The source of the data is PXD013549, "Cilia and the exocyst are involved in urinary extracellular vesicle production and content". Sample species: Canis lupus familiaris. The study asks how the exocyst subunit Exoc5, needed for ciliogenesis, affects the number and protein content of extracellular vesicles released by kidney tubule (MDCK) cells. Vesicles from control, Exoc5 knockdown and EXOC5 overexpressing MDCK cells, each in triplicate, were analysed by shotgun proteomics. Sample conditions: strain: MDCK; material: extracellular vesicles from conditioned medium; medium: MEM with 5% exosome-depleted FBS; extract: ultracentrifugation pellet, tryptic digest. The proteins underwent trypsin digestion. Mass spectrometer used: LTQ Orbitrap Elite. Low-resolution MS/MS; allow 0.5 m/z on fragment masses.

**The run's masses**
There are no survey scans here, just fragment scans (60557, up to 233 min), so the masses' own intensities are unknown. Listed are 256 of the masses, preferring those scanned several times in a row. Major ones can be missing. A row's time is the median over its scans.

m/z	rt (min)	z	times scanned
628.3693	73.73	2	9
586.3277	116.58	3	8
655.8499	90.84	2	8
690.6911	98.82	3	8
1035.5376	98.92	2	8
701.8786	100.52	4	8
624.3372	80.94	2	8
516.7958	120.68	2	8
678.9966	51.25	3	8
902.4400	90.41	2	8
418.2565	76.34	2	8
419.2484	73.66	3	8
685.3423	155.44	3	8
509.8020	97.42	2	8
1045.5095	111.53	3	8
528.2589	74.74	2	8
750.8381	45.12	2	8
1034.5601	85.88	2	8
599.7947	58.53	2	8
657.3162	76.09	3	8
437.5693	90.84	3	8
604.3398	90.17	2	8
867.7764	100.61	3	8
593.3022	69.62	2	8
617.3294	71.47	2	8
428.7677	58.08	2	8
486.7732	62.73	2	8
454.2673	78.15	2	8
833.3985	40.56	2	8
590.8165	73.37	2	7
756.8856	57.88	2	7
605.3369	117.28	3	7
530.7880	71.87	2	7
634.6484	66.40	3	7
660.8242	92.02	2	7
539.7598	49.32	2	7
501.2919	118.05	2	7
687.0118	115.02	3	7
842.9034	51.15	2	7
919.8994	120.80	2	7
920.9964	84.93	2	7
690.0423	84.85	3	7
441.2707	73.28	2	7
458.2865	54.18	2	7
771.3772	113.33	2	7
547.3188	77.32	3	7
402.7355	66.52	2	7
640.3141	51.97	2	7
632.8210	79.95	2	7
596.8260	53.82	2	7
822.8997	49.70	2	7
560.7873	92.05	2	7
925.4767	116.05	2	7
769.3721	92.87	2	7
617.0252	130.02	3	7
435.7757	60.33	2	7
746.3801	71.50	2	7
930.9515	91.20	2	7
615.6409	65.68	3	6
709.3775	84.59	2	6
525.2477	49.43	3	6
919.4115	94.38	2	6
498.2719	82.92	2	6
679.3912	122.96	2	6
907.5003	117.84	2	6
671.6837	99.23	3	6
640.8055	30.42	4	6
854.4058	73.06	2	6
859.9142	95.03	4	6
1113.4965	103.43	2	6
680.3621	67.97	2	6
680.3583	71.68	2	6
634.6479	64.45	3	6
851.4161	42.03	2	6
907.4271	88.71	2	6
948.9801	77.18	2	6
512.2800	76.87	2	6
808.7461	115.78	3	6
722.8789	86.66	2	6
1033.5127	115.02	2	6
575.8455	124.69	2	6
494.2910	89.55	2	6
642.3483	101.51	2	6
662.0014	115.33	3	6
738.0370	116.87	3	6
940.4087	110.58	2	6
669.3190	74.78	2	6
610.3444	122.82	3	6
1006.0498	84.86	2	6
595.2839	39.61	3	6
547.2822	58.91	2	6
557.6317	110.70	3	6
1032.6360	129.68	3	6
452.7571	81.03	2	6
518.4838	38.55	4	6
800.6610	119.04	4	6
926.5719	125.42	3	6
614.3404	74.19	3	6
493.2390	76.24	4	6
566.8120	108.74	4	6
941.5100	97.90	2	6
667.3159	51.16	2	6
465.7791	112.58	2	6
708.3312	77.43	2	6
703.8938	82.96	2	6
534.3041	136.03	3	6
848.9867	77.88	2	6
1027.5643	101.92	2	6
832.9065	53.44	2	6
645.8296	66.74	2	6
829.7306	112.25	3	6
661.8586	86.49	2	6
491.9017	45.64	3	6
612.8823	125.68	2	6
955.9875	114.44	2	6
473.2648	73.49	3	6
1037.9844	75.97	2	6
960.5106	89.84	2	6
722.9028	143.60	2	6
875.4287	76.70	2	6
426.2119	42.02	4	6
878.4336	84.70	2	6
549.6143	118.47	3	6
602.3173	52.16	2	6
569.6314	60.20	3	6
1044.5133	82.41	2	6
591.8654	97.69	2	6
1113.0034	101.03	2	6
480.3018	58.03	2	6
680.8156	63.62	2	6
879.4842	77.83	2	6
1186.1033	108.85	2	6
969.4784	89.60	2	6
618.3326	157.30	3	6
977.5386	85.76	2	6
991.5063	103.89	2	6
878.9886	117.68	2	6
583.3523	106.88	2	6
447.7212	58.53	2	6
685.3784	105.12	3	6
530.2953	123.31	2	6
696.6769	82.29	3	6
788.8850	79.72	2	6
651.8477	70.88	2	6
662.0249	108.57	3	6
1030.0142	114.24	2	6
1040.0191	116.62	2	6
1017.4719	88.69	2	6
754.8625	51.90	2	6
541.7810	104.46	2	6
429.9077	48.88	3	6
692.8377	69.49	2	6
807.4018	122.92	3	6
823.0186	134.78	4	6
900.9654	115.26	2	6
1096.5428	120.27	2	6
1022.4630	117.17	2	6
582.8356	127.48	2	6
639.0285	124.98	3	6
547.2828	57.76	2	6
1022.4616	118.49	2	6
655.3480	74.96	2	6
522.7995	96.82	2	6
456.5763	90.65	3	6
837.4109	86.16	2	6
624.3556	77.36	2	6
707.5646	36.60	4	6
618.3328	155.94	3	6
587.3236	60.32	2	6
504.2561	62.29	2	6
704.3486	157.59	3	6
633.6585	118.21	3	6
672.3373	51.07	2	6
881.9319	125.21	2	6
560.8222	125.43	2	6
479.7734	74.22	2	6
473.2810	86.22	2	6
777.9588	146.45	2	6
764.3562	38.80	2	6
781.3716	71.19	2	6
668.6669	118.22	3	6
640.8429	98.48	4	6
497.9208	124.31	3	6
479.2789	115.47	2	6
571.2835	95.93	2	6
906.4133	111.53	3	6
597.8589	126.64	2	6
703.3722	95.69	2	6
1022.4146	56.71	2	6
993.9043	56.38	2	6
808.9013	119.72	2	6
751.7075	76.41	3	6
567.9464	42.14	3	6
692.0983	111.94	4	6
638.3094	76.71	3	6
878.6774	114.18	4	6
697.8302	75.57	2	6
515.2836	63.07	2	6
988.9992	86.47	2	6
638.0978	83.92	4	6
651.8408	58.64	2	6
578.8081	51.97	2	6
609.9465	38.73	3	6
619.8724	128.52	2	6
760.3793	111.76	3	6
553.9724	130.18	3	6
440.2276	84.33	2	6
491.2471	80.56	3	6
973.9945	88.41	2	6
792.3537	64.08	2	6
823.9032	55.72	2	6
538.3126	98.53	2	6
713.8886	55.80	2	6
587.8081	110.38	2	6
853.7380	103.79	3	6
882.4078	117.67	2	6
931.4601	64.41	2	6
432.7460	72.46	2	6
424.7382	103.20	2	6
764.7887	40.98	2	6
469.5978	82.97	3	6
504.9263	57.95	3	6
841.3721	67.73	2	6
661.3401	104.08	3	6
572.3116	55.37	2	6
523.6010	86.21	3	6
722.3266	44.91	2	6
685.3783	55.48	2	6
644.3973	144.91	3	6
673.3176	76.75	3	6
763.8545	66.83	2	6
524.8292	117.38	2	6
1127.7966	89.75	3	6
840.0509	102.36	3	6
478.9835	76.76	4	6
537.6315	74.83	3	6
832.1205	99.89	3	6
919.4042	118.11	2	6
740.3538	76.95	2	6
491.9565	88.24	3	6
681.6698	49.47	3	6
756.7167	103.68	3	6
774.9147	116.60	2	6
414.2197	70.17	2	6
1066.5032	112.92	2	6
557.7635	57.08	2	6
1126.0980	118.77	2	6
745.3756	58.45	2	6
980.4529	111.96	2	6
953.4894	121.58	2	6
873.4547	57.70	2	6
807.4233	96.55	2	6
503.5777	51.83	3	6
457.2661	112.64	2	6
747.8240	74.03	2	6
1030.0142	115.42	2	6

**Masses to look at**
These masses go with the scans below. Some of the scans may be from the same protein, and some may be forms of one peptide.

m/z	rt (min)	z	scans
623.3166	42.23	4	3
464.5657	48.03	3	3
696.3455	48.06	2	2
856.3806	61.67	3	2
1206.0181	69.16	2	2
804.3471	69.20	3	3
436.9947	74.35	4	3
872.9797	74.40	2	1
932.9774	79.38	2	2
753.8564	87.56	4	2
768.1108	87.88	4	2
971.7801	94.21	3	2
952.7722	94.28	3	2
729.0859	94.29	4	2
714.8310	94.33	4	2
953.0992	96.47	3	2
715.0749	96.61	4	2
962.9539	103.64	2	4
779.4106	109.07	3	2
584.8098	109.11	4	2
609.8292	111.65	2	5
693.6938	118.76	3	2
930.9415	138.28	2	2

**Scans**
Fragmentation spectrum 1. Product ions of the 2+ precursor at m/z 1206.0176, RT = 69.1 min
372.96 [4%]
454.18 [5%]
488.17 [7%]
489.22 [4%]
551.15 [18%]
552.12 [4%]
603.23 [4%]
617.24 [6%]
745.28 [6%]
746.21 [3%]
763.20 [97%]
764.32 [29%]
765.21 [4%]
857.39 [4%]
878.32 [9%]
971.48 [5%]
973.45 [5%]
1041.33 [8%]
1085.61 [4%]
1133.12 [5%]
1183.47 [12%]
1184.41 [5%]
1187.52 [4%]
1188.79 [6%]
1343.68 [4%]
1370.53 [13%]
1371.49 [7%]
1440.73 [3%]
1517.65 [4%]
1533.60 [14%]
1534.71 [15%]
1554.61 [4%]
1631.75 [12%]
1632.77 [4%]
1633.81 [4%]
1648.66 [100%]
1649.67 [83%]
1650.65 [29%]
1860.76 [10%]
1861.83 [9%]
Explained peaks:
- 551.15: y4
- 763.20: y6 +PD
- 878.32: y7 +D
- 1041.33: y8 +Y
- 1554.61: y13
- 454.18: b4
- 857.39: b8
- 971.48: b9 +N
- 1085.61: b10 +N
- 1370.53: b13 +DGL
- 1533.60: b14 +Y
- 1648.66: b15 +D
- 1860.76: b17 +PD
- 1133.12: b20(2+) +C[Carbamidomethyl]DE
- 745.28: y6-H2O
- 1183.47: b11-NH3
- 1631.75: b15-NH3
- 552.12: y4 isotope
- 764.32: y6 isotope
- 1184.41: b11-NH3 isotope
- 1371.49: b13 isotope
- 1534.71: b14 isotope
- 1632.77: b15-NH3 isotope
- 1649.67: b15 isotope
- 1861.83: b17 isotope
Top candidate: ARPEGAFQNNDGLYDPDC[Carbamidomethyl]DEK (prob. 0.90)
Source protein: Epithelial cell adhesion molecule (A0A8C0SCE1)

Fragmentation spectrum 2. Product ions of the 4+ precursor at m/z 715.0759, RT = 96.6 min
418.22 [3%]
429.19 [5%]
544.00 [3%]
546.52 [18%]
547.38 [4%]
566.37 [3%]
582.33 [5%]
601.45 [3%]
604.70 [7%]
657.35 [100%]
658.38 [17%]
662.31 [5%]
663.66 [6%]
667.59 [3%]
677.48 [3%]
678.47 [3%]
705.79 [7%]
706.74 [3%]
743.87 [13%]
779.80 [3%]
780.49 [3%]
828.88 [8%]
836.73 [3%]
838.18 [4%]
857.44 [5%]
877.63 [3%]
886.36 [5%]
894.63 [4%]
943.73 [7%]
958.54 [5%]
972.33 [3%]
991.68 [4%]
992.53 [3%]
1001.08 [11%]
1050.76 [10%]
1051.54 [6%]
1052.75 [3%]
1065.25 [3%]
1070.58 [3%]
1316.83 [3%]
Explained peaks:
- 743.87: y12(2+)
- 828.88: y14(2+) +GL
- 886.36: y15(2+) +D
- 943.73: y16(2+) +N
- 1001.08: y17(2+) +N[Deamidated]
- 1065.25: y18(2+) +Q
- 582.33: b6
- 857.44: b8 +FQ
- 429.19: b8(2+)
- 972.33: b9 +N[Deamidated]
- 544.00: b10(2+) +N
- 601.45: b11(2+) +D
Top candidate: ARPEGAFQN[Deamidated]NDGLYDPDC[Carbamidomethyl]DEKGLFK (prob. 0.55); or ARPEGAFQNN[Deamidated]DGLYDPDC[Carbamidomethyl]DEKGLFK (prob. 0.30)
Source protein: Epithelial cell adhesion molecule (A0A8C0SCE1)

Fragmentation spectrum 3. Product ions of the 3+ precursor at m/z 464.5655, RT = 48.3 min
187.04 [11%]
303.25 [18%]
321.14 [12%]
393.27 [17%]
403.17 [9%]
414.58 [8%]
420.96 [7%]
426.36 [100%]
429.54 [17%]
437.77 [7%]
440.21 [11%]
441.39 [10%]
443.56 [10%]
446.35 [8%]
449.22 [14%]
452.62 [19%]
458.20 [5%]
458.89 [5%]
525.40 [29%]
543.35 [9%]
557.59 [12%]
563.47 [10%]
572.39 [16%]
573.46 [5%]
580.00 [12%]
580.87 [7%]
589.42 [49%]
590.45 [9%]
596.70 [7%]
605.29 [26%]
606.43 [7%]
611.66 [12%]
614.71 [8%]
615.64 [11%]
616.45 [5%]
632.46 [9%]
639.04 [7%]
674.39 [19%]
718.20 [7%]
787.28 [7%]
Explained peaks:
- 321.14: y3 +SSK
- 605.29: y5 +FH
- 718.20: y6 +L
- 403.17: y7(2+) +S
- 525.40: y9(2+) +DE
- 589.42: y10(2+) +K
- 639.04: y11(2+) +V
- 426.36: y11(3+)
- 674.39: b6
- 787.28: b7 +L
- 580.00: b10(2+) +FHS
- 187.04: a2
- 303.25: y5(2+) or y3-H2O
- 440.21: b4-H2O or y4-H2O
- 606.43: y5 isotope
Top candidate: DVKDESLFHSSK (prob. 0.99)
Source protein: Epithelial cell adhesion molecule (A0A8C0SCE1)

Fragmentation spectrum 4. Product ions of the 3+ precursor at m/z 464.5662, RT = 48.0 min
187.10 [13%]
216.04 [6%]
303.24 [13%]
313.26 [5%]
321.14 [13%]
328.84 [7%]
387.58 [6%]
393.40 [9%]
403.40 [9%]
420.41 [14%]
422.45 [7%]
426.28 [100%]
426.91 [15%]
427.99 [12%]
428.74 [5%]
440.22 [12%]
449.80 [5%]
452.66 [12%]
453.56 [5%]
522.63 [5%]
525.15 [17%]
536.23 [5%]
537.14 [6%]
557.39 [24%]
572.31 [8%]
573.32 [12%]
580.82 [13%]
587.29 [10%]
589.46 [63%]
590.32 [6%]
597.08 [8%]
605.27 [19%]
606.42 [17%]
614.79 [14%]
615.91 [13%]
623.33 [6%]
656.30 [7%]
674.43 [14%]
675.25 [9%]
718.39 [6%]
The same precursor as scan 3 and at about the same time. The peaks in common include that scan's b6, y3, y5, y6, y7(2+), y9(2+), y10(2+) and y11(3+).
Explained peaks:
- 321.14: y3 +SSK
- 605.27: y5 +FH
- 718.39: y6 +L
- 403.40: y7(2+) +S
- 525.15: y9(2+) +DE
- 589.46: y10(2+) +K
- 393.40: y10(3+)
- 426.28: y11(3+) +V
- 587.29: b5
- 674.43: b6 +S
- 536.23: b9(2+) +LFH
- 623.33: b11(2+) +SS
- 216.04: y2-H2O
- 656.30: b6-H2O
- 187.10: a2
- 303.24: y5(2+) or y3-H2O
- 440.22: b4-H2O or y4-H2O
Top candidate: DVKDESLFHSSK (prob. 0.99)
Source protein: Epithelial cell adhesion molecule (A0A8C0SCE1)

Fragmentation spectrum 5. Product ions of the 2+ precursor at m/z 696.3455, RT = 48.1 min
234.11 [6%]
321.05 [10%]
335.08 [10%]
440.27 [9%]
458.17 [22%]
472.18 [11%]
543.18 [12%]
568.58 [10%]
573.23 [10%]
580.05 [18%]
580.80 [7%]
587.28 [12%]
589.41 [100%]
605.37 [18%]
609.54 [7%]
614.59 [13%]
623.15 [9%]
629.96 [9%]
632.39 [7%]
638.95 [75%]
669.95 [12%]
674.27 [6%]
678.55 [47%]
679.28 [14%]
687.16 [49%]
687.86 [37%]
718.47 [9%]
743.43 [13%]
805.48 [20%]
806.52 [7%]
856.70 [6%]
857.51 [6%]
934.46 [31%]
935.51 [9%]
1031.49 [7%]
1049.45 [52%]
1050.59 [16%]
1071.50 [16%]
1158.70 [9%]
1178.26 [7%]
Same neutral mass as scan 4, in a different charge state and at about the same time. Shared peaks include that scan's b5, b6, y3, y5, y6 and y10(2+).
Explained peaks:
- 234.11: y2 +SK
- 321.05: y3 +S
- 605.37: y5 +FH
- 718.47: y6 +L
- 805.48: y7 +S
- 934.46: y8 +E
- 1049.45: y9 +D
- 589.41: y10(2+) +K
- 638.95: y11(2+) +V
- 587.28: b5
- 674.27: b6 +S
- 1071.50: b9 +LFH
- 1031.49: y9-H2O
- 629.96: y11-H2O(2+)
- 440.27: b4-H2O or y4-H2O
- 458.17: b4 or y4
- 687.16: p-H2O(2+)
- 806.52: y7 isotope
- 935.51: y8 isotope
- 1050.59: y9 isotope
Top candidate: DVKDESLFHSSK (prob. 0.99)
Source protein: Epithelial cell adhesion molecule (A0A8C0SCE1)

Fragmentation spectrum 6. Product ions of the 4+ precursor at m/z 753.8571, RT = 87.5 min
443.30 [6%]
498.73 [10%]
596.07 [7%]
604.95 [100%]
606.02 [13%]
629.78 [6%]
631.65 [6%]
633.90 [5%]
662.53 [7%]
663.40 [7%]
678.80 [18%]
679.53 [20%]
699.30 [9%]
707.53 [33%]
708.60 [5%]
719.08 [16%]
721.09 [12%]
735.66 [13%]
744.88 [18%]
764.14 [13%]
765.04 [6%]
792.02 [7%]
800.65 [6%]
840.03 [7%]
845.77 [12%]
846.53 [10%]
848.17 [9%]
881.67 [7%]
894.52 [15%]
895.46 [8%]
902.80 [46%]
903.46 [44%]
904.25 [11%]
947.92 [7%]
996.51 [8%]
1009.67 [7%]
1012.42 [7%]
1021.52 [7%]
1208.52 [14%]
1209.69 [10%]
Explained peaks:
- 498.73: y8(2+)
- 1208.52: y10 +PD
- 604.95: y10(2+)
- 662.53: y11(2+) +D
- 800.65: y13(2+) +LY
- 443.30: b8(2+)
- 678.80: b12(2+)
- 707.53: b13(2+) +G
- 764.14: b14(2+) +L
- 845.77: b15(2+) +Y
- 902.80: b16(2+) +D
- 1209.69: y10 isotope
Top candidate: RARPEGAFQNNDGLYDPDC[Carbamidomethyl]DEKGLFK (prob. 0.90)
Source protein: Epithelial cell adhesion molecule (A0A8C0SCE1)

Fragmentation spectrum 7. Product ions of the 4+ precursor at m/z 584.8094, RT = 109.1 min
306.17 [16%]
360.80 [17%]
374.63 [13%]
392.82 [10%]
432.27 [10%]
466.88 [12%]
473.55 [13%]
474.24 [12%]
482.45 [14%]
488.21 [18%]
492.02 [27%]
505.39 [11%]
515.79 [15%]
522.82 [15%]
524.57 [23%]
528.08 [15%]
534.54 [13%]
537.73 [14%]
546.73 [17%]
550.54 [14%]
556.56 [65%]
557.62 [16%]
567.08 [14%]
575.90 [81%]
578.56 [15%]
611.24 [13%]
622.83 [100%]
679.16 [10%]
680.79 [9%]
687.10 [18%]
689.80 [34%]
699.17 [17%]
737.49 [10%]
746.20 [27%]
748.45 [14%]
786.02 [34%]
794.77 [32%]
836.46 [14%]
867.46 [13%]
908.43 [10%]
Explained peaks:
- 522.82: y9(2+)
- 622.83: y11(2+) +SL
- 687.10: y12(2+) +Q
- 737.49: y13(2+) +T
- 794.77: y14(2+) +D
- 488.21: b4
- 748.45: b6 +PY
- 374.63: b6(2+)
- 432.27: b7(2+) +D
- 546.73: b9(2+) +TQ
- 786.02: y14-H2O(2+)
Top candidate: TRETPYDTQSLQNALKETLK (prob. 0.90)
Source protein: Epithelial cell adhesion molecule (A0A8C0SCE1)

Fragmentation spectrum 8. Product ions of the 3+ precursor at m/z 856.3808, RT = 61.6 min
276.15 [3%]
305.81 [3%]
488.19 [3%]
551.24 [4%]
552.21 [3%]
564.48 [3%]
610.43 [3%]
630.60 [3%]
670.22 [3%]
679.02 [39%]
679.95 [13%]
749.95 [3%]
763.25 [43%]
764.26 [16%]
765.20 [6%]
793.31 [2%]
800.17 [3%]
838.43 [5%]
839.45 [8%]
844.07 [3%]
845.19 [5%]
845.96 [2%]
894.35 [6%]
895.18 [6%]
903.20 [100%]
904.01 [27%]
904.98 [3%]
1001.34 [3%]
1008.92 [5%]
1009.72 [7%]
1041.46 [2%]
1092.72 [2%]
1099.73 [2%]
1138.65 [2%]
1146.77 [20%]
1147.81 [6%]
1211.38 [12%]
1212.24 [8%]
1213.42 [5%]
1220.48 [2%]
Relative to scan 1, the neutral mass is about 156.10 Da heavier. The peaks in common include that scan's y4, y6 and y8. Shifted by that mass: that scan's b4 to 610.43 (b5 here).
Explained peaks:
- 276.15: y2 +EK
- 551.24: y4 +C[Carbamidomethyl]D
- 763.25: y6 +PD
- 1041.46: y8 +YD
- 1211.38: y10 +GL
- 1092.72: y19(2+)
- 610.43: b5
- 305.81: b5(2+)
- 564.48: b10(2+)
- 679.02: b12(2+) +ND
- 903.20: b16(2+)
- 1008.92: b18(2+) +PD
- 1146.77: b20(2+) +C[Carbamidomethyl]D
- 764.26: y6 isotope
- 1212.24: y10 isotope
Top candidate: RARPEGAFQNNDGLYDPDC[Carbamidomethyl]DEK (prob. 0.90)
Source protein: Epithelial cell adhesion molecule (A0A8C0SCE1)

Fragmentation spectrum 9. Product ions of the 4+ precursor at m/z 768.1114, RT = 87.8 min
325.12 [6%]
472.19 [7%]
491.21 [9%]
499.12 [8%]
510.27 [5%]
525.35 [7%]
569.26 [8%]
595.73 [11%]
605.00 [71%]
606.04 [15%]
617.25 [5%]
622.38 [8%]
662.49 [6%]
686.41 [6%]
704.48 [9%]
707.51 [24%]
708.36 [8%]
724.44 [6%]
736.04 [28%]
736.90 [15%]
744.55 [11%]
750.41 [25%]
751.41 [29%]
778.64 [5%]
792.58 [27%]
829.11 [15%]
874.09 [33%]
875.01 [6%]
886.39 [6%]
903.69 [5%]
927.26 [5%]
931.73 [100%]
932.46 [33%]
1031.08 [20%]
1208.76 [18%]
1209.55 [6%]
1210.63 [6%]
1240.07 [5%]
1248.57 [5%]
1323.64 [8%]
Explained peaks:
- 499.12: y8(2+)
- 1208.76: y10 +PD
- 605.00: y10(2+)
- 1323.64: y11 +D
- 662.49: y11(2+)
- 829.11: y14(2+) +GLY
- 886.39: y15(2+) +D
- 724.44: b6
- 707.51: b12(2+)
- 736.04: b13(2+) +G
- 491.21: b13(3+)
- 792.58: b14(2+) +L
- 874.09: b15(2+) +Y
- 931.73: b16(2+) +D
- 510.27: a4
Top candidate: [Carbamidomethyl]-RARPEGAFQNNDGLYDPDC[Carbamidomethyl]DEKGLFK (prob. 0.30)
Source protein: Epithelial cell adhesion molecule (A0A8C0SCE1), if the peptide is right

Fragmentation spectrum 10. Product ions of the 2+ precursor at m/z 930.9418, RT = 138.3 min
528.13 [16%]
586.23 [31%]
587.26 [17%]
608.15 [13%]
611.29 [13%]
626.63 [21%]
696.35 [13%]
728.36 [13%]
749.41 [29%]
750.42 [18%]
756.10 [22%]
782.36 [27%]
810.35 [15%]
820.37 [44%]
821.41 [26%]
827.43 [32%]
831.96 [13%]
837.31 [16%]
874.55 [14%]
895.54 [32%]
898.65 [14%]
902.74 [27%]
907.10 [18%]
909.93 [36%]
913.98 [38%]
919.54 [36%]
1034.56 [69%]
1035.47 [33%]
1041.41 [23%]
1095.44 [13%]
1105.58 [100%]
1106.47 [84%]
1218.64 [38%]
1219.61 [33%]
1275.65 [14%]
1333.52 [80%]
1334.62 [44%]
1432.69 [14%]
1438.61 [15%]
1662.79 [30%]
Explained peaks:
- 586.23: y4
- 749.41: y5 +Y
- 820.37: y6 +A
- 919.54: y7 +V
- 1034.56: y8 +D
- 1105.58: y9 +A
- 1218.64: y10 +I
- 1333.52: y11 +D
- 1432.69: y12 +V
- 895.54: y15(2+) +QND
- 528.13: b5
- 756.10: b7 +DI
- 827.43: b8 +A
- 1041.41: b10 +DV
- 1275.65: b12 +AY
- 1438.61: b13 +Y
- 810.35: b8-NH3
- 1095.44: b11-NH3
- 728.36: a7
- 750.42: y5 isotope
- 821.41: y6 isotope
- 1035.47: y8 isotope
- 1106.47: y9 isotope
- 1219.61: y10 isotope
- 1334.62: y11 isotope
Top candidate: AQNDVDIADVAYYFEK (prob. 0.99)
Source protein: Epithelial cell adhesion molecule (A0A8C0SCE1)

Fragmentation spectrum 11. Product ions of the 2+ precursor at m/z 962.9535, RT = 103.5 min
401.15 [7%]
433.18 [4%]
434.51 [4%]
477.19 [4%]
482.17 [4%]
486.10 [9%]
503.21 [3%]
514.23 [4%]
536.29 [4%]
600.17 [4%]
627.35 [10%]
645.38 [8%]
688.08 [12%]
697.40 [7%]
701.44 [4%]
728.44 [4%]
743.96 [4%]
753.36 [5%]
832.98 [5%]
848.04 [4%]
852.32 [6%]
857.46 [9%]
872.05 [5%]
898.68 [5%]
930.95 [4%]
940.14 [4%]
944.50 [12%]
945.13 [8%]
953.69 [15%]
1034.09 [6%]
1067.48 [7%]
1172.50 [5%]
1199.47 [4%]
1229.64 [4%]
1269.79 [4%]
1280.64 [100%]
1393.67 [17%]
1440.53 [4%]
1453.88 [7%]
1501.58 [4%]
Explained peaks:
- 753.36: y6
- 852.32: y7 +V
- 953.69: y8 +T
- 477.19: y8(2+)
- 1280.64: y11 +PDD
- 1393.67: y12 +L
- 697.40: y12(2+)
- 898.68: y15(2+) +C[Carbamidomethyl]EI
- 645.38: b5
- 857.46: b7 +PD
- 1172.50: b10 +DTV
- 401.15: b3-H2O
- 514.23: b4-H2O
- 627.35: b5-H2O
- 944.50: a8
Top candidate: EC[Carbamidomethyl]EILPDDTVSTLYNR (prob. 0.90)
Source protein: 10-formyltetrahydrofolate dehydrogenase (A0A8C0MTK8)

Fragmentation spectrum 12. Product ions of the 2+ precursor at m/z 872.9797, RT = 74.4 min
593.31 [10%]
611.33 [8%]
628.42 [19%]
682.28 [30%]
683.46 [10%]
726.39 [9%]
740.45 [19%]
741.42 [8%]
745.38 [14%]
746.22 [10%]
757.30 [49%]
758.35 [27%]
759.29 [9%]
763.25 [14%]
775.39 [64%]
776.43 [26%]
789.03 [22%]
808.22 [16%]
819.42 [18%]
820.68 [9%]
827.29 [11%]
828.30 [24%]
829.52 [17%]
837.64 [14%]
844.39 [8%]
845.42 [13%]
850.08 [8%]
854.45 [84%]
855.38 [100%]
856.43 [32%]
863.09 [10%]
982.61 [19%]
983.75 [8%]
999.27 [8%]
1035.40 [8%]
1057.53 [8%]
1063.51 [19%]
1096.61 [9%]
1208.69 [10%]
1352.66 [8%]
Explained peaks:
- 682.28: y6
- 819.42: y7 +H
- 982.61: y8 +Y
- 1208.69: y10 +II
- 1352.66: y12 +GS
- 789.03: y14(2+) +SH
- 837.64: y15(2+) +P
- 763.25: b8
- 1063.51: b10 +YH
- 1035.40: a10
- 745.38: b8-H2O or y13(2+)
- 683.46: y6 isotope
- 983.75: y8 isotope
Top candidate: APSHGSIIYHPSLLPR (prob. 0.99)
Source protein: 10-formyltetrahydrofolate dehydrogenase (A0A8C0MTK8)

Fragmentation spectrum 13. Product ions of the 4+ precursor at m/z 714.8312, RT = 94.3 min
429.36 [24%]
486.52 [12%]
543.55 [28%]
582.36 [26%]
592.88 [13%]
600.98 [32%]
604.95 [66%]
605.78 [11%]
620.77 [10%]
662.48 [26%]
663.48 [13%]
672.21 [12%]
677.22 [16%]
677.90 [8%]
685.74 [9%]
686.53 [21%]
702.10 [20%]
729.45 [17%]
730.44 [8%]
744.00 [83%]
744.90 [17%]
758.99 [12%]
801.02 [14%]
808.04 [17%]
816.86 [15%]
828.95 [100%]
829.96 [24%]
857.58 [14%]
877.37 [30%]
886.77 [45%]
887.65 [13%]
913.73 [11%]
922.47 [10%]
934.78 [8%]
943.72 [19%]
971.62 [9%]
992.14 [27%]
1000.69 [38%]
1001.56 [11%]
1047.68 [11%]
Against scan 6, the neutral mass is about 156.10 Da lighter. Recurring here: that scan's y10(2+) and y11(2+). Moved by the same mass, divided by the ion's charge: scan 6's b12(2+) to 600.98 (b11(2+) here), b14(2+) to 685.74 (b13(2+) here).
Explained peaks:
- 604.95: y10(2+)
- 662.48: y11(2+) +D
- 744.00: y12(2+) +Y
- 828.95: y14(2+) +GL
- 886.77: y15(2+) +D
- 943.72: y16(2+) +N
- 1000.69: y17(2+) +N
- 582.36: b6
- 729.45: b7 +F
- 857.58: b8 +Q
- 429.36: b8(2+)
- 971.62: b9 +N
- 486.52: b9(2+)
- 543.55: b10(2+) +N
- 600.98: b11(2+) +D
- 685.74: b13(2+) +GL
- 877.37: y23(3+) or y15-H2O(2+)
- 730.44: b7 isotope
Top candidate: ARPEGAFQNNDGLYDPDC[Carbamidomethyl]DEKGLFK (prob. 0.99)
Source protein: Epithelial cell adhesion molecule (A0A8C0SCE1)

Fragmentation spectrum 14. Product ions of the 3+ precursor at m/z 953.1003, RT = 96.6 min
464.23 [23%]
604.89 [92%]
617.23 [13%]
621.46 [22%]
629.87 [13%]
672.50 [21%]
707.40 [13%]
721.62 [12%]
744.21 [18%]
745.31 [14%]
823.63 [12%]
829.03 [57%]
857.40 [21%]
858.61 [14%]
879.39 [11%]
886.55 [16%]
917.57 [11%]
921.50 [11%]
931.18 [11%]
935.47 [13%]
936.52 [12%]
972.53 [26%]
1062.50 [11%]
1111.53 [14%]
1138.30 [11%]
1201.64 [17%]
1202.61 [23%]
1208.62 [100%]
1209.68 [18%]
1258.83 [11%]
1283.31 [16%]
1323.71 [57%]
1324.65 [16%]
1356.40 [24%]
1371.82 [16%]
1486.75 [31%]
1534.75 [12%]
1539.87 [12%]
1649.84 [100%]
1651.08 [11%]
Against scan 13, this peptide measures about 0.98 Da heavier. Recurring here: that scan's b8, y10(2+), y12(2+), y14(2+) and y15(2+).
Explained peaks:
- 464.23: y4
- 721.62: y6 +EK
- 1111.53: y9 +DC[Carbamidomethyl]D
- 1208.62: y10 +P
- 604.89: y10(2+)
- 1323.71: y11 +D
- 1486.75: y12 +Y
- 744.21: y12(2+)
- 829.03: y14(2+) +GL
- 886.55: y15(2+) +D
- 1202.61: y21(2+)
- 857.40: b8
- 972.53: b9 +N[Deamidated]
- 1201.64: b11 +ND
- 629.87: b12(2+) +G
- 1371.82: b13 +L
- 1534.75: b14 +Y
- 1649.84: b15 +D
- 1356.40: b24(2+)
- 1209.68: y10 isotope
- 1324.65: y11 isotope
Top candidate: ARPEGAFQN[Deamidated]NDGLYDPDC[Carbamidomethyl]DEKGLFK (prob. 0.60); or ARPEGAFQNN[Deamidated]DGLYDPDC[Carbamidomethyl]DEKGLFK (prob. 0.35); or ARPEGAFQ[Deamidated]NNDGLYDPDC[Carbamidomethyl]DEKGLFK (prob. 0.05)
Source protein: Epithelial cell adhesion molecule (A0A8C0SCE1)

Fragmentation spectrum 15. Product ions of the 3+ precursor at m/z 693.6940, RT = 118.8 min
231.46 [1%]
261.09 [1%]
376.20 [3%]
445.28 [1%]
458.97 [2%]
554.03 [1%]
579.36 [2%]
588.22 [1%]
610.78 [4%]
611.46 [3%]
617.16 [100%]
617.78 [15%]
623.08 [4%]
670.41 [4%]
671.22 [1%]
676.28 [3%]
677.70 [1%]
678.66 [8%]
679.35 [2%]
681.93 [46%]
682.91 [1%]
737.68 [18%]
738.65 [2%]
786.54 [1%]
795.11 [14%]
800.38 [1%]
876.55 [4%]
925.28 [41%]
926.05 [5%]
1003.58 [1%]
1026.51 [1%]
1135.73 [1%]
Relative to scan 7, this peptide measures about 257.15 Da lighter. The peaks in common include that scan's y11(2+), y13(2+) and y14(2+).
Explained peaks:
- 458.97: y8(2+)
- 623.08: y11(2+) +SLQ
- 737.68: y13(2+) +TQ
- 795.11: y14(2+) +D
- 876.55: y15(2+) +Y
- 925.28: y16(2+) +P
- 617.16: y16(3+)
- 678.66: y12-NH3(2+)
Top candidate: ETPYDTQSLQNALKETLK (prob. 0.90)
Source protein: Epithelial cell adhesion molecule (A0A8C0SCE1)

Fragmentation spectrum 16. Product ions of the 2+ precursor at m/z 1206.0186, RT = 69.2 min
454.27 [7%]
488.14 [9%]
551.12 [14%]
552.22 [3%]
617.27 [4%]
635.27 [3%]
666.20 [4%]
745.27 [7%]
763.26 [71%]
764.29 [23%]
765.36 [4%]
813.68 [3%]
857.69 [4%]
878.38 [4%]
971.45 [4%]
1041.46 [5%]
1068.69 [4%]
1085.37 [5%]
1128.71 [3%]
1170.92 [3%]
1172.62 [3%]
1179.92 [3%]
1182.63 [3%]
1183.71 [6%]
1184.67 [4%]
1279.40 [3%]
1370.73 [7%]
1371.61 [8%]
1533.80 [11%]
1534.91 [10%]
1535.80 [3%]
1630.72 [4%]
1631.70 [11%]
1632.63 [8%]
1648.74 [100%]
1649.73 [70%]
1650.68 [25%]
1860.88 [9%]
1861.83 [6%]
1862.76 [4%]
Same precursor as scan 1 and at about the same time. The peaks in common include that scan's b13, b14, b15, b17, y4, y6, y7 and y8.
Explained peaks:
- 551.12: y4
- 666.20: y5 +D
- 763.26: y6 +P
- 878.38: y7 +D
- 1041.46: y8 +Y
- 454.27: b4
- 971.45: b9
- 1370.73: b13
- 1533.80: b14 +Y
- 1648.74: b15 +D
- 1860.88: b17 +PD
- 745.27: y6-H2O
- 1182.63: b11-H2O
- 1630.72: b15-H2O
- 1631.70: b15-NH3
- 1172.62: a11
- 552.22: y4 isotope
- 764.29: y6 isotope
- 1534.91: b14 isotope
- 1632.63: b15-NH3 isotope
- 1649.73: b15 isotope
- 1861.83: b17 isotope
Top candidate: ARPEGAFQNNDGLYDPDC[Carbamidomethyl]DEK (prob. 0.99)
Source protein: Epithelial cell adhesion molecule (A0A8C0SCE1)

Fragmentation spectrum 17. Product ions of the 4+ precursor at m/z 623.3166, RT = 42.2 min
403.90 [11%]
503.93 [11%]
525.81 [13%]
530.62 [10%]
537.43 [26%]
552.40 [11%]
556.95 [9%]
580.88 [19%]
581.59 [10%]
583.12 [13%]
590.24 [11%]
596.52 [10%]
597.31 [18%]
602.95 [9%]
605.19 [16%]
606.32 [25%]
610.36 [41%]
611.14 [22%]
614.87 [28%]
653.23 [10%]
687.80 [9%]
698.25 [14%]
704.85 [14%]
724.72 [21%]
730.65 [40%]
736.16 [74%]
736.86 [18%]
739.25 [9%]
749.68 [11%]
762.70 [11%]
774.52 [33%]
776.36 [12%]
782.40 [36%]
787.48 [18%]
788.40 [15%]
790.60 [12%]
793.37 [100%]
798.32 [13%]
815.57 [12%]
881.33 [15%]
Explained peaks:
- 596.52: y5
- 724.72: y6 +Q
- 698.25: y12(2+)
- 736.16: y19(3+)
- 774.52: y20(3+) +N
- 793.37: y21(3+) +G
- 610.36: b6
- 815.57: b15(2+)
- 782.40: b21(3+)
Top candidate: IGNPLDRDTNHGPQNHQAHLQK (prob. 0.99)
Source protein: 10-formyltetrahydrofolate dehydrogenase (A0A8C0MTK8)

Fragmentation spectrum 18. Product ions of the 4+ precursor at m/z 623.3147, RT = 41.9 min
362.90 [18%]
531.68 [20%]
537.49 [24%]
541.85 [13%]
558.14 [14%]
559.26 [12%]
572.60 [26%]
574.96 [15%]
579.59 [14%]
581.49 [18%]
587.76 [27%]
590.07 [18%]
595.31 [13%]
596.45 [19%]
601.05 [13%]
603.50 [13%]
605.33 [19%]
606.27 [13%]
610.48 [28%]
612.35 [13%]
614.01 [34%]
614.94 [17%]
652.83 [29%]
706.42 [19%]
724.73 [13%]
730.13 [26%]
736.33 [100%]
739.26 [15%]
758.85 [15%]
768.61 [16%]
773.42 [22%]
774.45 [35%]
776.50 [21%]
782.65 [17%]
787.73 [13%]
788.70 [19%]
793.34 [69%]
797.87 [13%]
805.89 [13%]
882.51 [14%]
The same precursor as scan 17 and at about the same time. The peaks in common include scan 17's b6, y5, y19(3+), y20(3+) and y21(3+).
Explained peaks:
- 596.45: y5
- 362.90: y6(2+) +Q
- 601.05: y10(2+)
- 736.33: y19(3+)
- 774.45: y20(3+) +N
- 793.34: y21(3+) +G
- 610.48: b6
- 706.42: y6-H2O
Top candidate: IGNPLDRDTNHGPQNHQAHLQK (prob. 0.85)
Source protein: 10-formyltetrahydrofolate dehydrogenase (A0A8C0MTK8)

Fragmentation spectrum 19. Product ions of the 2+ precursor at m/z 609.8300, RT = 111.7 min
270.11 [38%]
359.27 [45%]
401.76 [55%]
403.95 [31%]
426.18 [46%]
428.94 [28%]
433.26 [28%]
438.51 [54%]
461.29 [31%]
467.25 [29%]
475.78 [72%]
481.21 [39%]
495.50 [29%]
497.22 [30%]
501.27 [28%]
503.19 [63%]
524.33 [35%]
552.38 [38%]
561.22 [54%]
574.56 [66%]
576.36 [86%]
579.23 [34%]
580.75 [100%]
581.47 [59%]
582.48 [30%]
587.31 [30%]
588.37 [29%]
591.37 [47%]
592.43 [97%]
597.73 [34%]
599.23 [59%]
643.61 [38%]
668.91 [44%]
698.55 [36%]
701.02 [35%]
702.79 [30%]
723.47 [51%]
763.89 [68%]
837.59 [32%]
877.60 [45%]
Explained peaks:
- 576.36: y5
- 723.47: y6 +F
- 270.11: b3 +VGL
- 643.61: b6 +ILF
- 501.27: y4-H2O
Top candidate: VGLILFGNDDR (prob. 0.90)
Source protein: 10-formyltetrahydrofolate dehydrogenase (A0A8C0MTK8)

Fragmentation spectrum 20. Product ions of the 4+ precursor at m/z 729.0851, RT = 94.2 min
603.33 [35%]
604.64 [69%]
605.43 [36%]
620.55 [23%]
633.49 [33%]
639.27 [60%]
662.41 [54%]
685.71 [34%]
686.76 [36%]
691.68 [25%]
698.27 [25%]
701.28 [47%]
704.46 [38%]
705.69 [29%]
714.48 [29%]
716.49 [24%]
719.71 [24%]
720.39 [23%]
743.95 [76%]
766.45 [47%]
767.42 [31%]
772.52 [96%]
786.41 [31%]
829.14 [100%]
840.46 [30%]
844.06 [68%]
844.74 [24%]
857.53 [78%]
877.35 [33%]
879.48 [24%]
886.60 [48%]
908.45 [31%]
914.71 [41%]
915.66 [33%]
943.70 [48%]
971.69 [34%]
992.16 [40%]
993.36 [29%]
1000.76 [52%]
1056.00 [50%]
Explained peaks:
- 743.95: y12(2+)
- 829.14: y14(2+) +GL
- 886.60: y15(2+) +D
- 943.70: y16(2+) +N
- 1000.76: y17(2+) +N
- 639.27: b6
- 786.41: b7 +F
- 714.48: b13(2+)
Top candidate: [Carbamidomethyl]-ARPEGAFQNNDGLYDPDC[Carbamidomethyl]DEKGLFK (prob. 0.25)
Source protein: Epithelial cell adhesion molecule (A0A8C0SCE1), if the peptide is right

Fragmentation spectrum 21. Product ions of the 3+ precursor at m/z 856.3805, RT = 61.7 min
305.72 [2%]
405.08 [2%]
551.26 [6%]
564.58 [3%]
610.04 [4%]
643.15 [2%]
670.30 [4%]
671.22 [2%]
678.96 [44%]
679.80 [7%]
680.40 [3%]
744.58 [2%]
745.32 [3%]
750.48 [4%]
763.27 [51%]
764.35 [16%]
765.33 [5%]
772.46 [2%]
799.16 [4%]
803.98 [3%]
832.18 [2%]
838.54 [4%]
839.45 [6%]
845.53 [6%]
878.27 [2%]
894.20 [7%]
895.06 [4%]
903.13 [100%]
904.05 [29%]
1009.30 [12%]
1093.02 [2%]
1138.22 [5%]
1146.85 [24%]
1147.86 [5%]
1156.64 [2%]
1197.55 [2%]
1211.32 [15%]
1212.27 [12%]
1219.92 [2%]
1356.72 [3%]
Same precursor as scan 8 and at about the same time. Shared peaks include that scan's b5(2+), b12(2+), b16(2+), b18(2+), b20(2+), y4, y6 and y10.
Explained peaks:
- 551.26: y4
- 763.27: y6 +PD
- 878.27: y7 +D
- 1211.32: y10 +GLY
- 305.72: b5(2+)
- 1356.72: b12
- 678.96: b12(2+)
- 845.53: b15(2+) +GLY
- 903.13: b16(2+) +D
- 1009.30: b18(2+) +PD
- 1146.85: b20(2+) +C[Carbamidomethyl]D
- 745.32: y6-H2O
- 764.35: y6 isotope
- 1212.27: y10 isotope
Top candidate: RARPEGAFQNNDGLYDPDC[Carbamidomethyl]DEK (prob. 0.90)
Source protein: Epithelial cell adhesion molecule (A0A8C0SCE1)

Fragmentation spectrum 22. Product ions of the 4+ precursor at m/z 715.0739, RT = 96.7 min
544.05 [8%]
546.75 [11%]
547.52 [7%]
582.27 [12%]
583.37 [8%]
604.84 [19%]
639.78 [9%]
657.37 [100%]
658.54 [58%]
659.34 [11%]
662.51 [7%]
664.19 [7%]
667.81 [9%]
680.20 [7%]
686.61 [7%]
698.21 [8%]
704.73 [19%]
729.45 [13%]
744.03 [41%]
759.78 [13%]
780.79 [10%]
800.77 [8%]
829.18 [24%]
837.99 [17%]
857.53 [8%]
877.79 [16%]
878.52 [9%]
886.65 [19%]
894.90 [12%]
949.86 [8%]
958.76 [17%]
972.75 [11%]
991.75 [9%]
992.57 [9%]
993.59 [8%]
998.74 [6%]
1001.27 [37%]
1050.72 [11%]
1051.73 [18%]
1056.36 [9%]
Explained peaks:
- 604.84: y10(2+)
- 662.51: y11(2+) +D
- 744.03: y12(2+) +Y
- 800.77: y13(2+) +L
- 829.18: y14(2+) +G
- 886.65: y15(2+) +D
- 1001.27: y17(2+) +NN[Deamidated]
- 667.81: y17(3+)
- 582.27: b6
- 729.45: b7 +F
- 857.53: b8 +Q
- 544.05: b10(2+) +NN[Deamidated]
- 686.61: b13(2+) +DGL
Top candidate: ARPEGAFQNN[Deamidated]DGLYDPDC[Carbamidomethyl]DEKGLFK (prob. 0.40); or ARPEGAFQN[Deamidated]NDGLYDPDC[Carbamidomethyl]DEKGLFK (prob. 0.40)
Source protein: Epithelial cell adhesion molecule (A0A8C0SCE1), if the peptide is right

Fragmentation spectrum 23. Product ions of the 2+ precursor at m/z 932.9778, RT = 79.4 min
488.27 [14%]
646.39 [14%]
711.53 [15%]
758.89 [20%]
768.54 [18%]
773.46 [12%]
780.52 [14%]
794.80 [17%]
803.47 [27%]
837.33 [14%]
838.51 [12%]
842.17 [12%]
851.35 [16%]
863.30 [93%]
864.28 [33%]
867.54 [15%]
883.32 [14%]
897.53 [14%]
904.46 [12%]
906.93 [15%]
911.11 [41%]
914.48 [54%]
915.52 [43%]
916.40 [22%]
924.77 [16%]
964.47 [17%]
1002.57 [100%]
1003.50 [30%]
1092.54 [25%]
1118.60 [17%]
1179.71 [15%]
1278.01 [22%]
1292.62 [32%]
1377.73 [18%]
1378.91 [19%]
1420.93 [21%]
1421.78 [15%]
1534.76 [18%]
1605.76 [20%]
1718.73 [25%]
Explained peaks:
- 773.46: y7
- 1002.57: y9 +TQ
- 1377.73: y12 +PYD
- 488.27: b4
- 863.30: b7 +PYD
- 964.47: b8 +T
- 1092.54: b9 +Q
- 1292.62: b11 +SL
- 1534.76: b13 +QN
- 1605.76: b14 +A
- 803.47: b14(2+)
- 1718.73: b15 +L
- 864.28: b7 isotope
- 1003.50: y9 isotope
- 1378.91: y12 isotope
Top candidate: TRETPYDTQSLQNALK (prob. 0.99)
Source protein: Epithelial cell adhesion molecule (A0A8C0SCE1)

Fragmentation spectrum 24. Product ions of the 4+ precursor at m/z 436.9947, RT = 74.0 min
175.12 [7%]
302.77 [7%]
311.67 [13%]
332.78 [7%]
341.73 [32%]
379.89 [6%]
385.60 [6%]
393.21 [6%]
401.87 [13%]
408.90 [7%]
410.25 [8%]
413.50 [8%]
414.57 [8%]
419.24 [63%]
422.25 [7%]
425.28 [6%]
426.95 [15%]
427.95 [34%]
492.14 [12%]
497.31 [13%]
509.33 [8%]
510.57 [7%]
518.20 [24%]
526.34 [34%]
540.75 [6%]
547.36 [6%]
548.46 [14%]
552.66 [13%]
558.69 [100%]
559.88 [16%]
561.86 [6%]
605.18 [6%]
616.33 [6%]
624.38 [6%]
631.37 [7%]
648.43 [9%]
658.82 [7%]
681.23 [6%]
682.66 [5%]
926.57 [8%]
Explained peaks:
- 175.12: y1 +R
- 341.73: y6(2+)
- 410.25: y7(2+) +H
- 548.46: y9(2+) +IY
- 605.18: y10(2+) +I
- 648.43: y11(2+) +S
- 497.31: y13(3+) +HG
- 526.34: y14(3+) +S
- 558.69: y15(3+) +P
- 393.21: b4
- 926.57: b9
- 624.38: b12(2+) +HPS
- 422.25: a5
- 426.95: y11-H2O(3+) or y11-NH3(3+)
- 492.14: y8(2+) or b14(3+)
Top candidate: APSHGSIIYHPSLLPR (prob. 0.99)
Source protein: 10-formyltetrahydrofolate dehydrogenase (A0A8C0MTK8)

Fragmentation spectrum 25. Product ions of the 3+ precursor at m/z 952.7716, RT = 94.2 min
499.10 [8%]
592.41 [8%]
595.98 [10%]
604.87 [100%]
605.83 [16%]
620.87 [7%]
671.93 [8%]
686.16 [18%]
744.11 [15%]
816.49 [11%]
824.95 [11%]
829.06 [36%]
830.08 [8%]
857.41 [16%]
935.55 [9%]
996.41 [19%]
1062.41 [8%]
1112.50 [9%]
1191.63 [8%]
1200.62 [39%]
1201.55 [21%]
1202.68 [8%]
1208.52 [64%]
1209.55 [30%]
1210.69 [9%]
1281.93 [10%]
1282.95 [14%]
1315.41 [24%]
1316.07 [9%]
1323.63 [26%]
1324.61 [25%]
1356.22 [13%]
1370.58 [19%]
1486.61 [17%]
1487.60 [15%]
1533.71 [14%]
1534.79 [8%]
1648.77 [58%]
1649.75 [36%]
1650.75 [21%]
Same neutral mass as scan 13, at another charge and at about the same time. Shared peaks include scan 13's b8, b13(2+), y10(2+), y12(2+) and y14(2+).
Explained peaks:
- 592.41: y5
- 996.41: y8 +C[Carbamidomethyl]DE
- 499.10: y8(2+)
- 1208.52: y10 +PD
- 604.87: y10(2+)
- 1323.63: y11 +D
- 1486.61: y12 +Y
- 744.11: y12(2+)
- 829.06: y14(2+) +GL
- 1315.41: y23(2+)
- 857.41: b8
- 1200.62: b11 +NND
- 1370.58: b13 +GL
- 686.16: b13(2+)
- 1533.71: b14 +Y
- 1648.77: b15 +D
- 824.95: b15(2+)
- 1281.93: b23(2+)
- 1191.63: y10-NH3
- 1201.55: b11 isotope
- 1209.55: y10 isotope
- 1324.61: y11 isotope
- 1487.60: y12 isotope
- 1534.79: b14 isotope
- 1649.75: b15 isotope
Top candidate: ARPEGAFQNNDGLYDPDC[Carbamidomethyl]DEKGLFK (prob. 0.90)
Source protein: Epithelial cell adhesion molecule (A0A8C0SCE1)

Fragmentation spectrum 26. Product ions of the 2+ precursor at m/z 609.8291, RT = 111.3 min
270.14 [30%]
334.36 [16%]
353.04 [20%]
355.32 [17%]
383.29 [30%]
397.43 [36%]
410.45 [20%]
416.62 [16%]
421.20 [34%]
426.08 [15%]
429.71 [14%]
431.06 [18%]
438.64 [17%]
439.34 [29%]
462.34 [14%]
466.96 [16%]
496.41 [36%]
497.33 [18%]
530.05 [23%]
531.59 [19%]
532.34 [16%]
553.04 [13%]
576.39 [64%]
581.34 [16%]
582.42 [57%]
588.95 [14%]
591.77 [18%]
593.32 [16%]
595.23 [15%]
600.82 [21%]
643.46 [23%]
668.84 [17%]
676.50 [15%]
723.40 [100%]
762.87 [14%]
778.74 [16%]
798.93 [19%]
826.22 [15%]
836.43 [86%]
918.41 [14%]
Same precursor as scan 19 and at about the same time. Shared peaks include that scan's b3, b6, y5 and y6.
Explained peaks:
- 576.39: y5
- 723.40: y6 +F
- 836.43: y7 +L
- 270.14: b3 +VGL
- 383.29: b4 +I
- 496.41: b5 +L
- 643.46: b6 +F
- 355.32: a4
- 600.82: p-H2O(2+)
Top candidate: VGLILFGNDDR (prob. 0.99)
Source protein: 10-formyltetrahydrofolate dehydrogenase (A0A8C0MTK8)

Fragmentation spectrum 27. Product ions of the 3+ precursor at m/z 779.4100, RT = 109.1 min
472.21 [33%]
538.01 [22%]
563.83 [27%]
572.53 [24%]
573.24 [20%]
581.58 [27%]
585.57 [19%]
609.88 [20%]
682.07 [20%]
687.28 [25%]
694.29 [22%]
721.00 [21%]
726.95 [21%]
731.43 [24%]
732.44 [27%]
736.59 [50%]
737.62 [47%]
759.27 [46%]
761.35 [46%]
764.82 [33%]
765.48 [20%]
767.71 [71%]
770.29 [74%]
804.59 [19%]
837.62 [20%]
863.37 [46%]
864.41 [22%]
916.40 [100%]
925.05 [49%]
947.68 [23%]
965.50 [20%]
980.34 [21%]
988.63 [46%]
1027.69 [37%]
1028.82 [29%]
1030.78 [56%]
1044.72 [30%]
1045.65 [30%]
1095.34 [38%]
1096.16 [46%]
Explained peaks:
- 731.43: y6
- 916.40: y8 +NA
- 1044.72: y9 +Q
- 925.05: y16(2+)
- 863.37: b7
- 767.71: b13(2+)
- 988.63: b17(2+)
- 1095.34: b19(2+) +TL
- 687.28: y12(2+) or b18-H2O(3+)
- 864.41: b7 isotope
Top candidate: TRETPYDTQSLQNALKETLK (prob. 0.99)
Source protein: Epithelial cell adhesion molecule (A0A8C0SCE1)

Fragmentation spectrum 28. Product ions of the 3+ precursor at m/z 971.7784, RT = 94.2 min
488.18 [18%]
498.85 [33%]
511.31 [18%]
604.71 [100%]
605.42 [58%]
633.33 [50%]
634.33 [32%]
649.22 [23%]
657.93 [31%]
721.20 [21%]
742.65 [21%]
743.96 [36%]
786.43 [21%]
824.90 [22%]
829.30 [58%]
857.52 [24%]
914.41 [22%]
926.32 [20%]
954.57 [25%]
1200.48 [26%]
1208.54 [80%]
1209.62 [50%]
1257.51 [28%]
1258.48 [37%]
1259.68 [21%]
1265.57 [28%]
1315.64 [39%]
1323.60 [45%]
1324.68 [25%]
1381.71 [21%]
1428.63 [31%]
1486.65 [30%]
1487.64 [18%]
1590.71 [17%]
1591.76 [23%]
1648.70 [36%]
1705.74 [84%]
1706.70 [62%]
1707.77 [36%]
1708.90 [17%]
Explained peaks:
- 498.85: y8(2+)
- 1208.54: y10 +PD
- 604.71: y10(2+)
- 1323.60: y11 +D
- 1486.65: y12 +Y
- 743.96: y12(2+)
- 829.30: y14(2+) +GL
- 511.31: b4
- 786.43: b7 +GAF
- 914.41: b8 +Q
- 1257.51: b11 +NND
- 657.93: b12(2+) +G
- 1590.71: b14 +LY
- 1705.74: b15 +D
- 649.22: b12-NH3(2+) or b12-H2O(2+)
- 1209.62: y10 isotope
- 1324.68: y11 isotope
- 1487.64: y12 isotope
- 1706.70: b15 isotope
Top candidate: [Carbamidomethyl]-ARPEGAFQNNDGLYDPDC[Carbamidomethyl]DEKGLFK (prob. 0.35)
Source protein: Epithelial cell adhesion molecule (A0A8C0SCE1), if the peptide is right

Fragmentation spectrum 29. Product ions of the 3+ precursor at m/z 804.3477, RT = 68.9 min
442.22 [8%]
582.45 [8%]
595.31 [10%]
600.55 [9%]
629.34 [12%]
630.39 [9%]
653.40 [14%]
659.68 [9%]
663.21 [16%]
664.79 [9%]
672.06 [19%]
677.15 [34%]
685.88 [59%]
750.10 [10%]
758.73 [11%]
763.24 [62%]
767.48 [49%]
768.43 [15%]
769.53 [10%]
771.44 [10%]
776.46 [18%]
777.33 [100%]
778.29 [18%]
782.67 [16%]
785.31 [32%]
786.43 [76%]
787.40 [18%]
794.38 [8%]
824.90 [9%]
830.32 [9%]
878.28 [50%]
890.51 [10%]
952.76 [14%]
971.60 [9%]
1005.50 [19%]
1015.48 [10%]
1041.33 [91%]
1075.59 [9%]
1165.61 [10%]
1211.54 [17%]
Same neutral mass as scan 1, in a different charge state and at about the same time. Shared peaks include that scan's b9, y6, y7 and y8.
Explained peaks:
- 763.24: y6
- 878.28: y7 +D
- 1041.33: y8 +Y
- 1211.54: y10 +GL
- 582.45: b6
- 971.60: b9 +FQN
- 629.34: b12(2+) +NDG
- 685.88: b13(2+) +L
- 767.48: b14(2+) +Y
- 824.90: b15(2+) +D
Top candidate: ARPEGAFQNNDGLYDPDC[Carbamidomethyl]DEK (prob. 0.90)
Source protein: Epithelial cell adhesion molecule (A0A8C0SCE1)

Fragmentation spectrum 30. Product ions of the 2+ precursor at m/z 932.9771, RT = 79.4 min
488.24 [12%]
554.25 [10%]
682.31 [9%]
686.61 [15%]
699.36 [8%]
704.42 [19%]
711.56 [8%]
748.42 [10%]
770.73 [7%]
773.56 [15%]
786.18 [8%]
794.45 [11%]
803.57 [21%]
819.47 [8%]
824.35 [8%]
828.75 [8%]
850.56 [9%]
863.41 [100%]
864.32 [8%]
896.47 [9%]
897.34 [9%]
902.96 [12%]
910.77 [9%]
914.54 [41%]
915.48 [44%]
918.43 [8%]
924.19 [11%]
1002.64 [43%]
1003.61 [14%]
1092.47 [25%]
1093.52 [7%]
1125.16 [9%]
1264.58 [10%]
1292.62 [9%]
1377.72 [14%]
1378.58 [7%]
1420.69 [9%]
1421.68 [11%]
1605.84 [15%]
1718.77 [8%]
The same precursor as scan 23 and at about the same time. Recurring here: that scan's b9, b11, b14, b14(2+), b15, y7, y9 and y12.
Explained peaks:
- 686.61: y6
- 773.56: y7 +S
- 1002.64: y9 +TQ
- 1377.72: y12 +PYD
- 488.24: b4
- 748.42: b6 +PY
- 863.41: b7 +D
- 1092.47: b9 +TQ
- 1292.62: b11 +SL
- 1420.69: b12 +Q
- 1605.84: b14 +NA
- 803.57: b14(2+)
- 1718.77: b15 +L
- 924.19: p-H2O(2+)
- 864.32: b7 isotope
- 1003.61: y9 isotope
- 1093.52: b9 isotope
- 1378.58: y12 isotope
Top candidate: TRETPYDTQSLQNALK (prob. 0.99)
Source protein: Epithelial cell adhesion molecule (A0A8C0SCE1)

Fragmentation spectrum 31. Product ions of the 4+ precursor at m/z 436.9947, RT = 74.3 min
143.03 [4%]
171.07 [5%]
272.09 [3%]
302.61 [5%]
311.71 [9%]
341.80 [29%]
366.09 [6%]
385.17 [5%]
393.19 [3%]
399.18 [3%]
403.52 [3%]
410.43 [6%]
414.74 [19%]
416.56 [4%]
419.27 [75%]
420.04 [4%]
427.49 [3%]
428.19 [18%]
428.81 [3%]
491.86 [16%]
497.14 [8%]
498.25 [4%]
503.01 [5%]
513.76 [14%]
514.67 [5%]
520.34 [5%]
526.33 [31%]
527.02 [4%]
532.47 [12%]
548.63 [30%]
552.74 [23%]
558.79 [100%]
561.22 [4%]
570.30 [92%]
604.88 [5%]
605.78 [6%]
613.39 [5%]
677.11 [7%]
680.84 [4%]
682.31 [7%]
Same precursor as scan 24 and at about the same time. The peaks in common include that scan's b4, y6(2+), y9(2+), y10(2+), y14(3+) and y15(3+).
Explained peaks:
- 272.09: y2 +PR
- 385.17: y3 +L
- 682.31: y6 +PSL
- 341.80: y6(2+)
- 491.86: y8(2+) +YH
- 548.63: y9(2+) +I
- 604.88: y10(2+) +I
- 677.11: y12(2+) +GS
- 526.33: y14(3+) +SH
- 558.79: y15(3+) +P
- 393.19: b4
- 532.47: b10(2+)
- 680.84: b13(2+) +PSL
- 552.74: y15-H2O(3+)
Top candidate: APSHGSIIYHPSLLPR (prob. 0.99)
Source protein: 10-formyltetrahydrofolate dehydrogenase (A0A8C0MTK8)

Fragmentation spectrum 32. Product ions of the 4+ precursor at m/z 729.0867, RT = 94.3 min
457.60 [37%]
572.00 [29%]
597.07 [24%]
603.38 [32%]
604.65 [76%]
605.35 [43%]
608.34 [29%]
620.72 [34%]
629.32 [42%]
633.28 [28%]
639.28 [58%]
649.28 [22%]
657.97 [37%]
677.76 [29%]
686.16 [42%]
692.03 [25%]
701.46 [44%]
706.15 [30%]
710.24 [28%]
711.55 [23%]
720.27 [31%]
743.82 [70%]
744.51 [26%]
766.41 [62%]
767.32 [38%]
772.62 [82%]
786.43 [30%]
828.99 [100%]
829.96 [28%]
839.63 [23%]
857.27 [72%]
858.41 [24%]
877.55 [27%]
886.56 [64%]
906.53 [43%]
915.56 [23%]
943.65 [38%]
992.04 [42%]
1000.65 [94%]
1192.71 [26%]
Explained peaks:
- 743.82: y12(2+)
- 828.99: y14(2+) +GL
- 886.56: y15(2+) +D
- 943.65: y16(2+) +N
- 1000.65: y17(2+) +N
- 710.24: y18(3+) +Q
- 639.28: b6
- 786.43: b7 +F
- 572.00: b10(2+) +QNN
- 657.97: b12(2+) +DG
- 629.32: b11(2+) or y16(3+)
- 649.28: b12-NH3(2+) or b12-H2O(2+)
- 877.55: y15-H2O(2+) or y23(3+)
Top candidate: [Carbamidomethyl]-ARPEGAFQNNDGLYDPDC[Carbamidomethyl]DEKGLFK (prob. 0.25); or ARPE[Carbamidomethyl]GAFQNNDGLYDPDC[Carbamidomethyl]DEKGLFK (prob. 0.05)
Source protein: Epithelial cell adhesion molecule (A0A8C0SCE1), if the peptide is right

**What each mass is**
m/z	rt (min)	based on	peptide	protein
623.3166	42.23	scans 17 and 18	IGNPLDRDTNHGPQNHQAHLQK	10-formyltetrahydrofolate dehydrogenase (A0A8C0MTK8)
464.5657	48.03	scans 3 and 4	DVKDESLFHSSK	Epithelial cell adhesion molecule (A0A8C0SCE1)
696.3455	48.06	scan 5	DVKDESLFHSSK	Epithelial cell adhesion molecule (A0A8C0SCE1)
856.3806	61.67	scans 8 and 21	RARPEGAFQNNDGLYDPDC[Carbamidomethyl]DEK	Epithelial cell adhesion molecule (A0A8C0SCE1)
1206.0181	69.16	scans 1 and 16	ARPEGAFQNNDGLYDPDC[Carbamidomethyl]DEK	Epithelial cell adhesion molecule (A0A8C0SCE1)
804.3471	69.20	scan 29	ARPEGAFQNNDGLYDPDC[Carbamidomethyl]DEK	Epithelial cell adhesion molecule (A0A8C0SCE1)
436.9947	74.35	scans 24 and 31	APSHGSIIYHPSLLPR	10-formyltetrahydrofolate dehydrogenase (A0A8C0MTK8)
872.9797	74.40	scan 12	APSHGSIIYHPSLLPR	10-formyltetrahydrofolate dehydrogenase (A0A8C0MTK8)
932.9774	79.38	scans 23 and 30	TRETPYDTQSLQNALK	Epithelial cell adhesion molecule (A0A8C0SCE1)
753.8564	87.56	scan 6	RARPEGAFQNNDGLYDPDC[Carbamidomethyl]DEKGLFK	Epithelial cell adhesion molecule (A0A8C0SCE1)
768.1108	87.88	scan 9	[Carbamidomethyl]-RARPEGAFQNNDGLYDPDC[Carbamidomethyl]DEKGLFK (only a guess)	Epithelial cell adhesion molecule (A0A8C0SCE1), if the peptide is right
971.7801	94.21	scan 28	[Carbamidomethyl]-ARPEGAFQNNDGLYDPDC[Carbamidomethyl]DEKGLFK (only a guess)	Epithelial cell adhesion molecule (A0A8C0SCE1), if the peptide is right
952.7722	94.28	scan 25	ARPEGAFQNNDGLYDPDC[Carbamidomethyl]DEKGLFK	Epithelial cell adhesion molecule (A0A8C0SCE1)
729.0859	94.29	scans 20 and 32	[Carbamidomethyl]-ARPEGAFQNNDGLYDPDC[Carbamidomethyl]DEKGLFK (only a guess)	Epithelial cell adhesion molecule (A0A8C0SCE1), if the peptide is right
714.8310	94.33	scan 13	ARPEGAFQNNDGLYDPDC[Carbamidomethyl]DEKGLFK	Epithelial cell adhesion molecule (A0A8C0SCE1)
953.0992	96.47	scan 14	ARPEGAFQN[Deamidated]NDGLYDPDC[Carbamidomethyl]DEKGLFK (site uncertain)	Epithelial cell adhesion molecule (A0A8C0SCE1)
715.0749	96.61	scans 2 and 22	ARPEGAFQN[Deamidated]NDGLYDPDC[Carbamidomethyl]DEKGLFK (site uncertain)	Epithelial cell adhesion molecule (A0A8C0SCE1)
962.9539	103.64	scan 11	EC[Carbamidomethyl]EILPDDTVSTLYNR	10-formyltetrahydrofolate dehydrogenase (A0A8C0MTK8)
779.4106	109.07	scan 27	TRETPYDTQSLQNALKETLK	Epithelial cell adhesion molecule (A0A8C0SCE1)
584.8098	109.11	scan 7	TRETPYDTQSLQNALKETLK	Epithelial cell adhesion molecule (A0A8C0SCE1)
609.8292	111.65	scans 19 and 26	VGLILFGNDDR	10-formyltetrahydrofolate dehydrogenase (A0A8C0MTK8)
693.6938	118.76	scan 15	ETPYDTQSLQNALKETLK	Epithelial cell adhesion molecule (A0A8C0SCE1)
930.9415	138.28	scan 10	AQNDVDIADVAYYFEK	Epithelial cell adhesion molecule (A0A8C0SCE1)

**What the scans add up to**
- Scans 1, 2, 3, 4, 5, 6, 7, 8, 10, 13, 14, 15, 16, 21, 23, 25, 27, 29 and 30: 9 peptides of Epithelial cell adhesion molecule (A0A8C0SCE1). These scans cover residues 307-332, 378-397 and 429-456 of its 540 residues. Scans 9, 20, 22, 28 and 32 may belong here too.
- Scans 11, 12, 17, 18, 19, 24, 26 and 31: 4 peptides of 10-formyltetrahydrofolate dehydrogenase (A0A8C0MTK8). These scans cover residues 118-133, 172-187, 296-306 and 757-778 of its 923 residues.